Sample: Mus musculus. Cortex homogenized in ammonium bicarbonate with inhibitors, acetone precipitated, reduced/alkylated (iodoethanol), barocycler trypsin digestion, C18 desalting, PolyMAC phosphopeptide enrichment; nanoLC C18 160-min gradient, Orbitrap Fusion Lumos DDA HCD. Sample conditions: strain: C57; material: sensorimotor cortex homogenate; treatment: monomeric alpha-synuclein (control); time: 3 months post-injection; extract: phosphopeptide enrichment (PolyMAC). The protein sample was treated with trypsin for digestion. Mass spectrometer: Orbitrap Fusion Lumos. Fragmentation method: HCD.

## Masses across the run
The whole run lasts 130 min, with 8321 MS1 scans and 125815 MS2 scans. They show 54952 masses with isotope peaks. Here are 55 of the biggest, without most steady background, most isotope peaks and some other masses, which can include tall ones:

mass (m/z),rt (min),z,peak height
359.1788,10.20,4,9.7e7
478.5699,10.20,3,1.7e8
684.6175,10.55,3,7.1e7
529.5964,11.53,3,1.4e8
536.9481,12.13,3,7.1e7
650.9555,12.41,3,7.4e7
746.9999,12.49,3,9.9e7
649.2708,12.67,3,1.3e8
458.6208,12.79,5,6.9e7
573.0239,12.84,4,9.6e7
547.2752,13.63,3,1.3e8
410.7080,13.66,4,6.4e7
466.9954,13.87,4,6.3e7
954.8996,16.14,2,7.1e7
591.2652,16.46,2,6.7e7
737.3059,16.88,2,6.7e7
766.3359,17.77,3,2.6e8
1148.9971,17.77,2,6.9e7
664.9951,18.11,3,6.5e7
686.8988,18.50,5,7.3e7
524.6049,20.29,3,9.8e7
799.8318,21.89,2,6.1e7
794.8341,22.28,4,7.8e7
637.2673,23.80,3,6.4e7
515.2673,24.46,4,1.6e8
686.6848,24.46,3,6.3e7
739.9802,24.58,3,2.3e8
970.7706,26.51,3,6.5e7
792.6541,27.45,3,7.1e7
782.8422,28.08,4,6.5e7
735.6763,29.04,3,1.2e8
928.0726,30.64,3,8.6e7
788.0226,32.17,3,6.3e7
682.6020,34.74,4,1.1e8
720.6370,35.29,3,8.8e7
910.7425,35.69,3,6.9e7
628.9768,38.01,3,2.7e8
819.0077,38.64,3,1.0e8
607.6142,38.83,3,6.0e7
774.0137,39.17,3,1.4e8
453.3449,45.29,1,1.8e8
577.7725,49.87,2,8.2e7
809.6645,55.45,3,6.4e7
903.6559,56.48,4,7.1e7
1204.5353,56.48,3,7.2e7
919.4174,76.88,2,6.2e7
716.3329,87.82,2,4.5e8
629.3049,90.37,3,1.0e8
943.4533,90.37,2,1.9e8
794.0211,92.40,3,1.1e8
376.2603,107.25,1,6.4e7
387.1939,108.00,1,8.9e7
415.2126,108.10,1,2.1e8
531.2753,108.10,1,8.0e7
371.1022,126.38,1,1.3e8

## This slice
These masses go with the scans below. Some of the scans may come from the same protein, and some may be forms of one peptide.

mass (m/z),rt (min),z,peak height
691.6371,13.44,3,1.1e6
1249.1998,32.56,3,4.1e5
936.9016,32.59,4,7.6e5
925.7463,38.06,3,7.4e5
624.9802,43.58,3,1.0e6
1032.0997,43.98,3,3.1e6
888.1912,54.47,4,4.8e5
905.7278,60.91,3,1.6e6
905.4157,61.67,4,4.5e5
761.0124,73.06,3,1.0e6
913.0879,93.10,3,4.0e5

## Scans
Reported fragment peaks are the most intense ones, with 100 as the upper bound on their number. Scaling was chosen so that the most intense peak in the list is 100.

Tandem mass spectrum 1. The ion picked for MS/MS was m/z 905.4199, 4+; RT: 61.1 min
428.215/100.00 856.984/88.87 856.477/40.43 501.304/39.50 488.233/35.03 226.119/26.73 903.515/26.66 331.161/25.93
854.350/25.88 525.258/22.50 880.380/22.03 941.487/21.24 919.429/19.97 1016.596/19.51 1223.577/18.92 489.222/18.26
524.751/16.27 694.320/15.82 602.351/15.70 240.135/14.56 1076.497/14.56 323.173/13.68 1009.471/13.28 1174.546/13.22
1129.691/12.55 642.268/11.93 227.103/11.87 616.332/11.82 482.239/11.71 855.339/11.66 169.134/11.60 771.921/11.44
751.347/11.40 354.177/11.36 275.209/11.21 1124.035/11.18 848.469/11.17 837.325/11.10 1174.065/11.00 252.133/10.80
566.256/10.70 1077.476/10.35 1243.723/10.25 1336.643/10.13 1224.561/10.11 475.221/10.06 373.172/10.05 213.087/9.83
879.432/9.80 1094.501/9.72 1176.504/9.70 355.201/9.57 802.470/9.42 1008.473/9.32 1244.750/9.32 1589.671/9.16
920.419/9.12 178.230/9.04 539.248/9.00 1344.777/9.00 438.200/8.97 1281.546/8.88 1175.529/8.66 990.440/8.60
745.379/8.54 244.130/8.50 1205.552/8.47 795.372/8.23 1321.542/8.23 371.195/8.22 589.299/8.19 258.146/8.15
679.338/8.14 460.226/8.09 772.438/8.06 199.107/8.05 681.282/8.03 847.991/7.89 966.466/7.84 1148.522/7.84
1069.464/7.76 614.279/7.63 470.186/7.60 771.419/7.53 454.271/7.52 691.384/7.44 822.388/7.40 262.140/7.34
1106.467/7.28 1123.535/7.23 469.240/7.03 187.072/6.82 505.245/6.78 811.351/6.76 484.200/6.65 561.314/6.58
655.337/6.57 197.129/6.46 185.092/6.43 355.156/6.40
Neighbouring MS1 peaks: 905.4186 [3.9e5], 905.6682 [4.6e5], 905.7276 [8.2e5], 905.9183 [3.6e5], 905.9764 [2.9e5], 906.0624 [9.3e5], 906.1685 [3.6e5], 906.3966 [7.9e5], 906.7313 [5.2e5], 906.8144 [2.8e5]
Marked peaks: 262.140 y(2), 488.233 y(4), 616.332 y(5), 745.379 y(6), 941.487 y(8), 1009.471 y(17)^2, 373.172 b(3), 811.351 b(7), 244.130 y(2)-H2O, 355.156 b(3)-H2O, 470.186 b(4)-H2O, 880.380 b(8)-H3PO4, 489.222 b(9)-H3PO4^2, 1076.497 b(10)-H3PO4
Peptide candidates:
1. [Acetyl]-SDKDPPES[Phospho]PVVTGVASTLKDENC[Carbamidomethyl]EPVEKPEDK [fairly high]
From: Protein FAM114A2 (Fam114a2, Q8VE88)

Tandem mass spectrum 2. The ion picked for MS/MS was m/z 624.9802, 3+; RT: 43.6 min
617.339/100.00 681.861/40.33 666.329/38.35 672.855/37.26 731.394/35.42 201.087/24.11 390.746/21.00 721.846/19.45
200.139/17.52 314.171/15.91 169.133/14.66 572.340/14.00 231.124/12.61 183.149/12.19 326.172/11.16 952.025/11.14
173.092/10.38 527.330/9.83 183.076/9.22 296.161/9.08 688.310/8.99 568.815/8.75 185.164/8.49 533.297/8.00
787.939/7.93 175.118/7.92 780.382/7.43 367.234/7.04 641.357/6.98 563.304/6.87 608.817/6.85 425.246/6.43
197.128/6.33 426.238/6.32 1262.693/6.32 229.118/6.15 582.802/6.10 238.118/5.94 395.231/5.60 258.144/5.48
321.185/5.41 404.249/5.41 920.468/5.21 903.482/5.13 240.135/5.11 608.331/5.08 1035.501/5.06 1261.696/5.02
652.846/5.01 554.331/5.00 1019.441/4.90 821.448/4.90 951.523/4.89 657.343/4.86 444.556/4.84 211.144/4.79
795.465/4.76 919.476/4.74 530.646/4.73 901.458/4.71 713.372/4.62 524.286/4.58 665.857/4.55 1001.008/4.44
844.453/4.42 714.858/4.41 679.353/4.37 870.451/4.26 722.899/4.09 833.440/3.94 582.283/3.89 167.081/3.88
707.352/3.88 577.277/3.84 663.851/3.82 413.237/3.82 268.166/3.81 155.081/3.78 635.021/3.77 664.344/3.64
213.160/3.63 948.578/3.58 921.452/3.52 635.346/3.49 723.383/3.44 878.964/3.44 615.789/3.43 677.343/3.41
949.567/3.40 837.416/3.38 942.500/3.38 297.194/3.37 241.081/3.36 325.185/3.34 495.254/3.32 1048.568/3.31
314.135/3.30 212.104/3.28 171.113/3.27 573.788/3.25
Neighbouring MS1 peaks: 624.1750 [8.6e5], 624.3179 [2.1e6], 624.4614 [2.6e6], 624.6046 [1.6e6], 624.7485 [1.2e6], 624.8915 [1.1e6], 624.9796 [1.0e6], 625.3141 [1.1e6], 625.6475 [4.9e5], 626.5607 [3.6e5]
Marked peaks: 175.118 y(1), 527.330 y(5), 390.746 y(7)^2, 582.283 y(10)^2, 666.329 y(12)^2, 780.382 y(14)^2, 201.087 b(2), 314.171 b(3), 413.237 b(4), 533.297 y(10)-H3PO4^2, 568.815 y(11)-H3PO4^2, 617.339 y(12)-H3PO4^2, 681.861 y(13)-H3PO4^2, 721.846 y(13)-H2O^2, 731.394 y(14)-H3PO4^2, 787.939 y(15)-H3PO4^2, 183.076 b(2)-H2O, 296.161 b(3)-H2O, 395.231 b(4)-H2O, 173.092 a(2), 185.164 LV-CO internal, 213.160 LV internal, 229.118 VE internal, 326.172 VEP internal
Peptide candidates:
1. EALVEPASES[Phospho]PRPALAR [medium]
2. EALVEPAS[Phospho]ESPRPALAR [very low]
Positional isomers that this scan does not fully resolve.
From: Na(+)/H(+) exchange regulatory cofactor NHE-RF1 (Nherf1, P70441)

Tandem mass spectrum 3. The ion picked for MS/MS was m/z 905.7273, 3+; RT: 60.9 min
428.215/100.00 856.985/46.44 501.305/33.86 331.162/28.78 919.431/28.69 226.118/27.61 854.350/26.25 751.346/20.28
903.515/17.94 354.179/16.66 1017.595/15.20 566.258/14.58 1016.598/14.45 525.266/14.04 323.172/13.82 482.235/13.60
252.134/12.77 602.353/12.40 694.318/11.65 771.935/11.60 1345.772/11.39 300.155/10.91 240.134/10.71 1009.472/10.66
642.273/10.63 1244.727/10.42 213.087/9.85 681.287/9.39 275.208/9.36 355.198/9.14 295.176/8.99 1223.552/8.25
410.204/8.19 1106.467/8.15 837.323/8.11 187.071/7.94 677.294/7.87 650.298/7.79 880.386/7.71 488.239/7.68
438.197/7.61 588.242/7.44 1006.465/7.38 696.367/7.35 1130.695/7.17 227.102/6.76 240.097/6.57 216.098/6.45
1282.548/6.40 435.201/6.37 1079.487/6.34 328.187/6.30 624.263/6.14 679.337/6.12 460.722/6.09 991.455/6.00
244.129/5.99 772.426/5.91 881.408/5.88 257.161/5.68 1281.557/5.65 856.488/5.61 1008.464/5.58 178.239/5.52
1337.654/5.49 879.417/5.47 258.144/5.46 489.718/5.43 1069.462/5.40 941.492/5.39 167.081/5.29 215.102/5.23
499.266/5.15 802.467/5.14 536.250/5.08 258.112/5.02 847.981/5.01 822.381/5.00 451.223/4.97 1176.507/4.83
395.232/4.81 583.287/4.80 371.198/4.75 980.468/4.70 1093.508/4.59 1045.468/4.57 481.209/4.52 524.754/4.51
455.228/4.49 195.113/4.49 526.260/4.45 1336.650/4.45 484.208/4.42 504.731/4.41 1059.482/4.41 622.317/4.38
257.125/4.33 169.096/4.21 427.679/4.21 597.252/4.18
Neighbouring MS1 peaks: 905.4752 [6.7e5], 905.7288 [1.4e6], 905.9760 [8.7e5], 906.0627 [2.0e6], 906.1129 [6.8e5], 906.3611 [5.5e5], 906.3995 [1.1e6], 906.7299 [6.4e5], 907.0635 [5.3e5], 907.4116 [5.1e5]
Marked peaks: 331.162 y(4), 428.215 y(5), 588.242 y(6), 1281.557 y(12), 215.102 b(2), 328.187 b(3), 216.098 y(3)-H2O, 410.204 y(5)-H2O, 525.266 b(6)-H3PO4, 622.317 b(7)-H3PO4, 879.417 b(9)-H3PO4, 1008.464 b(10)-H3PO4, 1223.552 b(13)-H3PO4, 1336.650 b(14)-H3PO4, 226.118 PGA internal, 240.134 SGL-H2O internal, 252.134 PPG internal, 258.144 SGL internal, 300.155 DLA internal, 323.172 PPGA internal, 354.179 PQQ internal, 355.198 SGLP internal, 438.197 PDPQ internal, 482.235 PQQQ internal, 484.208 PEQE internal, 566.258 PDPQQ internal, 642.273 PEQEAS internal, 694.318 PDPQQQ internal, 1337.654 b(14)-H3PO4 iso1
Peptide candidates:
1. VDLAGS[Phospho]PEQEASGLPDPQQQC[Carbamidomethyl]PPGAS [fairly high]
From: G-protein-signaling modulator 1 (Gpsm1, Q6IR34)

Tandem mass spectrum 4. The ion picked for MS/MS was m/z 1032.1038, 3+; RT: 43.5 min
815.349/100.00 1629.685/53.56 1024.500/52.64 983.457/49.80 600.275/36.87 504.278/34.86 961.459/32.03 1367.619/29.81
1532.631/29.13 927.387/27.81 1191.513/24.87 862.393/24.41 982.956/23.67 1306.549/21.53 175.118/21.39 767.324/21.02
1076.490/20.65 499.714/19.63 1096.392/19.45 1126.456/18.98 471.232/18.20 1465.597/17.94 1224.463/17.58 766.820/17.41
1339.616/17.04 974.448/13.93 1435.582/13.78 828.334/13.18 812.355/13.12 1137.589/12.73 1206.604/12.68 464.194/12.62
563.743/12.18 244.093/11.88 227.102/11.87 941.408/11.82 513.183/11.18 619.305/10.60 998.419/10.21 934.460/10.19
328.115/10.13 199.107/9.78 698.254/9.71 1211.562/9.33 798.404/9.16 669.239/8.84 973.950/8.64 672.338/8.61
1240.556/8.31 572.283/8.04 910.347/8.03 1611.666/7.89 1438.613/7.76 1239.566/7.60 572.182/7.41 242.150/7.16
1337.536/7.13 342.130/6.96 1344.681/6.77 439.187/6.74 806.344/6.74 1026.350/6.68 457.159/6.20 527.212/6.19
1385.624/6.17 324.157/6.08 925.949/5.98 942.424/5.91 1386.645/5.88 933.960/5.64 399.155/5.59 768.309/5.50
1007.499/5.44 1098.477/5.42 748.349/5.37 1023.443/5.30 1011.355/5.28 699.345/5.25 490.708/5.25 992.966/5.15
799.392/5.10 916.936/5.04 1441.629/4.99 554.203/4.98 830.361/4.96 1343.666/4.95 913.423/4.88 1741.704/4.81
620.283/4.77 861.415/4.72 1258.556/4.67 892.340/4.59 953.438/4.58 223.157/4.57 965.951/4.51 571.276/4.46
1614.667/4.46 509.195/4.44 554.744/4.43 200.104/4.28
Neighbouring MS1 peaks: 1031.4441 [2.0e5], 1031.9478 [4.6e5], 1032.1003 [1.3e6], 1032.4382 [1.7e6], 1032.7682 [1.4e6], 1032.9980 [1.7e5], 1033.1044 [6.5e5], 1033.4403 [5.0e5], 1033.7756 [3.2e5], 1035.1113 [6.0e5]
Marked peaks: 175.118 y(1), 504.278 y(4), 619.305 y(5), 748.349 y(6), 862.393 y(7), 961.459 y(8), 1076.490 y(9), 1191.513 y(10), 1306.549 y(11), 1435.582 y(12), 1532.631 y(13), 766.820 y(13)^2, 1629.685 y(14), 815.349 y(14)^2, 698.254 b(6), 513.183 b(9)^2, 1096.392 b(10), 1224.463 b(11), 1337.536 b(12), 1465.597 b(13), 830.361 b(15)^2, 1611.666 y(14)-H2O, 806.344 y(14)-H2O^2, 471.232 b(5)-H3PO4, 600.275 b(6)-H3PO4, 812.355 b(8)-H3PO4, 927.387 b(9)-H3PO4, 464.194 b(9)-H3PO4^2, 998.419 b(10)-H3PO4, 499.714 b(10)-H3PO4^2, 563.743 b(11)-H3PO4^2, 1239.566 b(12)-H3PO4, 620.283 b(12)-H3PO4^2, 1367.619 b(13)-H3PO4, 199.107 EP-CO internal, 200.104 AQ internal, 227.102 EP internal, 242.150 QL internal, 244.093 NE internal, 324.157 PPE internal, 328.115 PDD internal, 342.130 EPD internal, 457.159 EPDD internal, 527.212 PDDAQ internal, 572.182 PEDDD internal, 669.239 PPEDDD internal, 767.324 y(13)^2 iso1
Peptide candidates:
1. TSRGS[Phospho]EPDDAQLQPPEDDDVNEDTVER [low]
2. TS[Phospho]RGSEPDDAQLQPPEDDDVNEDTVER [low]
3. T[Phospho]SRGSEPDDAQLQPPEDDDVNEDTVER [very low]
Positional isomers that this scan does not fully resolve.
From: RELT-like protein 2 (Rell2, Q8BRJ3)

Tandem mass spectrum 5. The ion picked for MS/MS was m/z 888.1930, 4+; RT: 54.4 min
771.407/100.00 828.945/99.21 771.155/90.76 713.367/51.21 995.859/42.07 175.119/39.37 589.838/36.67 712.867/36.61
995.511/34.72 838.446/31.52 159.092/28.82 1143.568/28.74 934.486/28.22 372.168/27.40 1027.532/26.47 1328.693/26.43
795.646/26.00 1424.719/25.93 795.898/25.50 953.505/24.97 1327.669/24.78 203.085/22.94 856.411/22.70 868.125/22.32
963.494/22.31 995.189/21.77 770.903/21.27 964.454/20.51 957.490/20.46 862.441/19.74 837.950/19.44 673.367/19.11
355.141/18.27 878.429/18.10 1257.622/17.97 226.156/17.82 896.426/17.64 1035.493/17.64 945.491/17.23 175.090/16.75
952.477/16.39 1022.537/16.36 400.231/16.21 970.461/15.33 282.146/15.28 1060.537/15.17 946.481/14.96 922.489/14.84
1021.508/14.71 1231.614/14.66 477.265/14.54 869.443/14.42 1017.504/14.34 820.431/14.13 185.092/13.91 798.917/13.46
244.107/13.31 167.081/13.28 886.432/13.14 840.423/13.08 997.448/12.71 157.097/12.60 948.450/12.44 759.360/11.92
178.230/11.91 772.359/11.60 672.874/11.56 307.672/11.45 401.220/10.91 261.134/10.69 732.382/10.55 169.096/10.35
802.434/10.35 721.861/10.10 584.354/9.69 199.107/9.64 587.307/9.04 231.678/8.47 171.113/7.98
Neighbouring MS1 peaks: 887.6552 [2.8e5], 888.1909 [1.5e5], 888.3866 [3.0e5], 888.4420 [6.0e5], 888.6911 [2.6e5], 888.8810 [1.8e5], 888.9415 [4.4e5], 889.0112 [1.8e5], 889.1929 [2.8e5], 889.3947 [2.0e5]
Marked peaks: 175.119 y(1), 401.220 y(3), 307.672 y(5)^2, 953.505 y(8), 477.265 y(8)^2, 589.838 y(10)^2, 721.861 y(12)^2, 995.511 y(27)^3, 244.107 b(2), 372.168 b(3), 948.450 b(9), 838.446 y(7)-H2O, 1327.669 y(11)-H2O, 1424.719 y(12)-H2O, 672.874 y(12)-H3PO4^2, 712.867 y(12)-H2O^2, 828.945 y(15)-H3PO4^2, 355.141 b(3)-NH3, 282.146 PPS internal, 159.092 imm(W), 713.367 y(12)-H2O^2 iso1
Peptide candidates:
1. WGQPPSPTPVPRPPDADPNTPS[Phospho]PKPLEGRPER [fairly high]
From: Chromodomain-helicase-DNA-binding protein 4 (Chd4, Q6PDQ2)

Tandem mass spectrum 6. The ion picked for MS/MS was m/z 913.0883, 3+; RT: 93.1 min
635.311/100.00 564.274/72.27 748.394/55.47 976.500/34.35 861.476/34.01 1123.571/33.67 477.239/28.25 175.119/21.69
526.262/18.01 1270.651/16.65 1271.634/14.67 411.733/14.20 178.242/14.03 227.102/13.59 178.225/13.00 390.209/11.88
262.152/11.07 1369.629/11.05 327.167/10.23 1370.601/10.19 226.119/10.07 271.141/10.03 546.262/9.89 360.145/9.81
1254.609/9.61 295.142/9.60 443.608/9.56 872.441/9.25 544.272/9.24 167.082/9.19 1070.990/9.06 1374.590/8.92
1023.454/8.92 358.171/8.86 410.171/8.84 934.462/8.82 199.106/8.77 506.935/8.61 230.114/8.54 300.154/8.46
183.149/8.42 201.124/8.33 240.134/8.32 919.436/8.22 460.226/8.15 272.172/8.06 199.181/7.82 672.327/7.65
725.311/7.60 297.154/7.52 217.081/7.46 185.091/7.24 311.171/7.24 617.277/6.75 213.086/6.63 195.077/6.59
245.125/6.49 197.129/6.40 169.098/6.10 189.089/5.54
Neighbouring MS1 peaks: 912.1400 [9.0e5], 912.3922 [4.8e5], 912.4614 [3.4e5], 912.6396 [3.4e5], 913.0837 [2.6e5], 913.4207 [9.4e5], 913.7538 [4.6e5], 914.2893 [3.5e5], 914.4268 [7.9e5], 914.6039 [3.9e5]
Marked peaks: 175.119 y(1), 262.152 y(2), 390.209 y(3), 477.239 y(4), 564.274 y(5), 635.311 y(6), 748.394 y(7), 861.476 y(8), 976.500 y(9), 1123.571 y(10), 1270.651 y(11), 271.141 b(3), 358.171 b(4), 544.272 b(6), 245.125 y(2)-NH3, 546.262 y(5)-H2O, 919.436 y(16)-NH3^2, 526.262 b(6)-H2O, 1369.629 b(14)-H3PO4, 201.124 VT internal, 226.119 PQ internal, 230.114 QT internal, 295.142 FF internal, 327.167 PQT internal, 410.171 FFD internal
Peptide candidates:
1. AAQSSVTAS[Phospho]PQTEEFFDLIASSQSR [fairly high]
2. AAQSSVTASPQT[Phospho]EEFFDLIASSQSR [very low]
Positional isomers that this scan does not fully resolve.
From: G-protein-signaling modulator 1 (Gpsm1, Q6IR34)

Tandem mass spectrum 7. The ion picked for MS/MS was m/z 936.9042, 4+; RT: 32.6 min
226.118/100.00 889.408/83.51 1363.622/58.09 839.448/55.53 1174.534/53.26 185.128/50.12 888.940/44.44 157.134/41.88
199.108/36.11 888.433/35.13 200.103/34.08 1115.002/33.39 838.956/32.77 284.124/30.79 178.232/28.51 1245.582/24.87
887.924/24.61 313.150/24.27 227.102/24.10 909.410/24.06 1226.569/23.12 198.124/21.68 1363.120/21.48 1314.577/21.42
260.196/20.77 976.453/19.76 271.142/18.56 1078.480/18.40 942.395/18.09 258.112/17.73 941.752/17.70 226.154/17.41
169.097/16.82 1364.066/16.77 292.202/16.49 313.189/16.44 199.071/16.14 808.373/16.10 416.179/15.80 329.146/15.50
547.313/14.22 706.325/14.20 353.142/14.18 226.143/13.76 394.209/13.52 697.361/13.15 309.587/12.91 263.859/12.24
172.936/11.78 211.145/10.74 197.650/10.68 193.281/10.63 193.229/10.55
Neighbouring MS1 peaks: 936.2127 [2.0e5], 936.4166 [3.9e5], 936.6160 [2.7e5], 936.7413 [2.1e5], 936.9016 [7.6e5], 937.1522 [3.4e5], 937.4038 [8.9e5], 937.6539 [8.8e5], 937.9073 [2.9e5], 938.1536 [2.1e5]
Marked peaks: 260.196 y(2), 889.408 y(7), 976.453 y(8), 1174.534 y(10), 1245.582 y(11), 185.128 b(2), 313.189 b(4), 1314.577 y(12)-H2O, 1115.002 y(20)-H3PO4^2, 157.134 a(2), 200.103 AAG internal, 271.142 AAGA internal, 313.150 PASG internal, 329.146 AGAE internal, 394.209 PQPA internal
Peptide candidates:
1. LAAGAES[Phospho]PQPASGNSPSEDDRS[Phospho]KSAPTSPC[Carbamidomethyl]DQELK [very low]
2. LAAGAES[Phospho]PQPASGNSPS[Phospho]EDDRSKSAPTSPC[Carbamidomethyl]DQELK [very low]
3. LAAGAESPQPASGNS[Phospho]PSEDDRS[Phospho]KSAPTSPC[Carbamidomethyl]DQELK [very low]
4. LAAGAES[Phospho]PQPASGNSPSEDDRSKS[Phospho]APTSPC[Carbamidomethyl]DQELK [very low]
Positional isomers that this scan does not fully resolve.
From: Protein kinase C epsilon type (Prkce, P16054), if the peptide is right

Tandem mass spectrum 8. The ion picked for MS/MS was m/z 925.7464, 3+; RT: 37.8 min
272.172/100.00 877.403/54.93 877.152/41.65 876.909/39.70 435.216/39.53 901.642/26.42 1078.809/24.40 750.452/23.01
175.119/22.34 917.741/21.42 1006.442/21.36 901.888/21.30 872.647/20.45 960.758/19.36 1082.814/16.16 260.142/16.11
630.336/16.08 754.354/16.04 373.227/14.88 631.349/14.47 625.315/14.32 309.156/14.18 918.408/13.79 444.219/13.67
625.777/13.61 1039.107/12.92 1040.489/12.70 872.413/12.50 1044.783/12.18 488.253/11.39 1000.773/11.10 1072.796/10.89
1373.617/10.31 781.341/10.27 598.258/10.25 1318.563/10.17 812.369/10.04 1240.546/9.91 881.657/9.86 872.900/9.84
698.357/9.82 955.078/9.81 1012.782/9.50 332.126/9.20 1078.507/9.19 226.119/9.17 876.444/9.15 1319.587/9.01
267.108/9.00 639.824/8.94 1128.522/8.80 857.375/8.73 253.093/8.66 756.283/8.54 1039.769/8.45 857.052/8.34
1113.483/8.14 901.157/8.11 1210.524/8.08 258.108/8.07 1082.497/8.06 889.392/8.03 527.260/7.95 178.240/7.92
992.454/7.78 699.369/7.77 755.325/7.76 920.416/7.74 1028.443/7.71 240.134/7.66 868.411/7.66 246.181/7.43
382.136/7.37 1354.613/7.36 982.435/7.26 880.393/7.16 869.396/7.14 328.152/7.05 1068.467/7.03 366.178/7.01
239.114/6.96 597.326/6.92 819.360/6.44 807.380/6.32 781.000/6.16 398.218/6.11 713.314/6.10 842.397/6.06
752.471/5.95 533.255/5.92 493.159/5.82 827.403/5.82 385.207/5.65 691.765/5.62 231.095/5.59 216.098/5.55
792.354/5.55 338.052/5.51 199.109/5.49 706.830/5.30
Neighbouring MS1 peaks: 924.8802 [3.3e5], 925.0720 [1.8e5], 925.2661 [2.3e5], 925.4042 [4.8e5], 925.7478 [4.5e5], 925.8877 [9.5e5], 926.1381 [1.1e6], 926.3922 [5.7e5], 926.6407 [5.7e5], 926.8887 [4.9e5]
Marked peaks: nothing assigned
Peptide candidates: no peptide assigned

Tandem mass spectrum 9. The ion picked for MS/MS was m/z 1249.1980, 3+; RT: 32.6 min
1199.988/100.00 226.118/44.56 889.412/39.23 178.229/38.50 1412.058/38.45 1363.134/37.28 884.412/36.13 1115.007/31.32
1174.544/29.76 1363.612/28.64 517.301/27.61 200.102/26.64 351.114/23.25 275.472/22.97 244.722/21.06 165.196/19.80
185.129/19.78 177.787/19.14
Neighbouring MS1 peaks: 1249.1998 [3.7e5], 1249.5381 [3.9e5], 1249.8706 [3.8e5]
Marked peaks: 517.301 y(4), 889.412 y(7), 1174.544 y(10), 185.129 b(2), 1115.007 y(20)-H3PO4^2, 200.102 AAG internal
Peptide candidates:
1. LAAGAES[Phospho]PQPASGNSPSEDDRSKS[Phospho]APTSPC[Carbamidomethyl]DQELK selected as M+1 [very low]
2. LAAGAESPQPASGNS[Phospho]PSEDDRSKS[Phospho]APTSPC[Carbamidomethyl]DQELK selected as M+1 [very low]
3. LAAGAES[Phospho]PQPASGNSPSEDDRS[Phospho]KSAPTSPC[Carbamidomethyl]DQELK selected as M+1 [very low]
4. LAAGAES[Phospho]PQPASGNSPS[Phospho]EDDRSKSAPTSPC[Carbamidomethyl]DQELK selected as M+1 [very low]
Positional isomers that this scan does not fully resolve.
From: Protein kinase C epsilon type (Prkce, P16054), if the peptide is right

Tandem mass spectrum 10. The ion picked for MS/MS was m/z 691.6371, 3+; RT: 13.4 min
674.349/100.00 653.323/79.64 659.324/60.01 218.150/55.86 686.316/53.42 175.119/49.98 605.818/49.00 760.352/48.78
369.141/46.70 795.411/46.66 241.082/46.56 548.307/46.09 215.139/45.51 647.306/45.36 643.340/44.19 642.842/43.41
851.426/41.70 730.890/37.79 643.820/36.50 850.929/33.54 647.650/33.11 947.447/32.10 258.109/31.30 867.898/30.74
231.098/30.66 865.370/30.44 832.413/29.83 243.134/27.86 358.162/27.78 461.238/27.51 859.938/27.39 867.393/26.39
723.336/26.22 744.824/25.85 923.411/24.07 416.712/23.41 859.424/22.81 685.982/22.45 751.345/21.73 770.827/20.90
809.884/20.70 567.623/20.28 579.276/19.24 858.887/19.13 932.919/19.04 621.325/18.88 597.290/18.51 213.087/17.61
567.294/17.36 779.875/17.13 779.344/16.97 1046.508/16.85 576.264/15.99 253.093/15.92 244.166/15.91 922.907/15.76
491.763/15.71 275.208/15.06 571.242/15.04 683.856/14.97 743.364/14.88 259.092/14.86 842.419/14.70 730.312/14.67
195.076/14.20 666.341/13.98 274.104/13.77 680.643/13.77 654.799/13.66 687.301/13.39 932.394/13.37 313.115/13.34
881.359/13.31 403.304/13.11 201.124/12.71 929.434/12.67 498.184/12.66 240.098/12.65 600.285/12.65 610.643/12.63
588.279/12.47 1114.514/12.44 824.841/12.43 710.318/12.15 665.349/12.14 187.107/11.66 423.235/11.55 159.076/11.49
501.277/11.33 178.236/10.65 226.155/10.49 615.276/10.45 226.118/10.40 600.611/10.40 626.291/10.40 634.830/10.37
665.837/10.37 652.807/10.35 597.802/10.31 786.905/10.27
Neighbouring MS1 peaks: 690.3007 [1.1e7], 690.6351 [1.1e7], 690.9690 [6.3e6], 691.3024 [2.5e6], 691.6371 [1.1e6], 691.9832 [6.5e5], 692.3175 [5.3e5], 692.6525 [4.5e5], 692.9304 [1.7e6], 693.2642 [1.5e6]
Marked peaks: nothing assigned
Peptide candidates: no peptide assigned

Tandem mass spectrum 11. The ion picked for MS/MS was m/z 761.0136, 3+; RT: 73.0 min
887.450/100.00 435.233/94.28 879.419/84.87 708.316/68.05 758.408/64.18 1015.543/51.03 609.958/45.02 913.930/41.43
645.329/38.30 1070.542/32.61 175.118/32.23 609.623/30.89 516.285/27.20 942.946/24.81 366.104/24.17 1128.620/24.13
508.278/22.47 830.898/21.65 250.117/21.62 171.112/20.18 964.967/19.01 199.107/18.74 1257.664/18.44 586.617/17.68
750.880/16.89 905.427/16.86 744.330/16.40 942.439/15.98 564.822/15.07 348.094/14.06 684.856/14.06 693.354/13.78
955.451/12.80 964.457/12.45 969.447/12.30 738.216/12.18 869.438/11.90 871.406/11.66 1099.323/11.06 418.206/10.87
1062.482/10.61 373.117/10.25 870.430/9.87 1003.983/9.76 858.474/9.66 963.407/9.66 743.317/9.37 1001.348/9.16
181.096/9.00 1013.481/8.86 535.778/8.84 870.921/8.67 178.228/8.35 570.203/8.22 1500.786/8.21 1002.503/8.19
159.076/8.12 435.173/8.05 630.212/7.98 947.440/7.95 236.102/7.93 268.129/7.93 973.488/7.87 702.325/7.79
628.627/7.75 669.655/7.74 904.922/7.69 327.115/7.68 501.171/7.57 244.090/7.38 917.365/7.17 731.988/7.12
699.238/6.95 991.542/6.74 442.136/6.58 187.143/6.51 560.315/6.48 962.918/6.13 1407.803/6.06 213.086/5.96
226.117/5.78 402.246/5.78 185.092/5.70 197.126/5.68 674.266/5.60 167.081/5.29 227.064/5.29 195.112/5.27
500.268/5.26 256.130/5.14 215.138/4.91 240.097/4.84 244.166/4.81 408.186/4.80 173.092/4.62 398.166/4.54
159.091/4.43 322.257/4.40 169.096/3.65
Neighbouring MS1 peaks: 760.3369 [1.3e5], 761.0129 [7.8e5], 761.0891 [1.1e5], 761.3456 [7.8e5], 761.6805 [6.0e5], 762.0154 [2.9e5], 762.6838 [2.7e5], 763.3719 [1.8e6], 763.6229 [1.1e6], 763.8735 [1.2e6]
Marked peaks: 175.118 y(1), 402.246 y(3), 516.285 y(4), 645.329 y(5), 758.408 y(6), 887.450 y(7), 1015.543 y(8), 508.278 y(8)^2, 1128.620 y(9), 564.822 y(9)^2, 1257.664 y(10), 1500.786 y(12), 750.880 y(12)^2, 830.898 y(13)^2, 879.419 y(14)^2, 962.918 y(15)^2, 708.316 y(17)^3, 159.076 b(2), 256.130 b(3), 869.438 y(7)-H2O, 870.430 y(7)-NH3, 435.233 y(7)-H2O^2, 684.856 y(11)-NH3^2, 870.921 y(14)-NH3^2, 913.930 y(15)-H3PO4^2, 964.457 y(16)-H3PO4^2, 169.096 AP internal, 171.112 PT-CO internal, 181.096 PT-H2O internal, 199.107 PT internal, 244.090 DQ internal, 348.094 PTS[Phospho]-H2O internal, 366.104 PTS[Phospho] internal, 373.117 PC[Carbamidomethyl]D internal, 500.268 ELKE internal, 501.171 PC[Carbamidomethyl]DQ internal, 630.212 PC[Carbamidomethyl]DQE internal, 738.216 PTS[Phospho]PC[Carbamidomethyl]D internal
Peptide candidates:
1. SAPTS[Phospho]PC[Carbamidomethyl]DQELKELENNIR [high]
From: Protein kinase C epsilon type (Prkce, P16054)

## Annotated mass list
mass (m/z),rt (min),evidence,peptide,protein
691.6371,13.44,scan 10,unlabelled,-
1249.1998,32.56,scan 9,LAAGAES[Phospho]PQPASGNSPSEDDRSKS[Phospho]APTSPC[Carbamidomethyl]DQELK selected as M+1 (only a guess),"Prkce, if the peptide is right"
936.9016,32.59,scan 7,LAAGAES[Phospho]PQPASGNSPSEDDRS[Phospho]KSAPTSPC[Carbamidomethyl]DQELK (only a guess),"Prkce, if the peptide is right"
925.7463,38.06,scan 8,unlabelled,-
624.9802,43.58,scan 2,EALVEPASES[Phospho]PRPALAR (site uncertain),Nherf1
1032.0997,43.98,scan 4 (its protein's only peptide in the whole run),TSRGS[Phospho]EPDDAQLQPPEDDDVNEDTVER (site uncertain),Rell2 (rests on one peptide)
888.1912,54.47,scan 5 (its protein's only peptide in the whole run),WGQPPSPTPVPRPPDADPNTPS[Phospho]PKPLEGRPER,Chd4 (rests on one peptide)
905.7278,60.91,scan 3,VDLAGS[Phospho]PEQEASGLPDPQQQC[Carbamidomethyl]PPGAS,Gpsm1
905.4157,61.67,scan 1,[Acetyl]-SDKDPPES[Phospho]PVVTGVASTLKDENC[Carbamidomethyl]EPVEKPEDK,Fam114a2
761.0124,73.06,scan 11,SAPTS[Phospho]PC[Carbamidomethyl]DQELKELENNIR,Prkce
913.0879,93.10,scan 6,AAQSSVTAS[Phospho]PQTEEFFDLIASSQSR (site uncertain),Gpsm1

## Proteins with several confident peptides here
- Scans 3 and 6: 2 peptides of G-protein-signaling modulator 1 (Gpsm1, Q6IR34). These scans cover residues 535-559 and 648-673 of its 673 residues.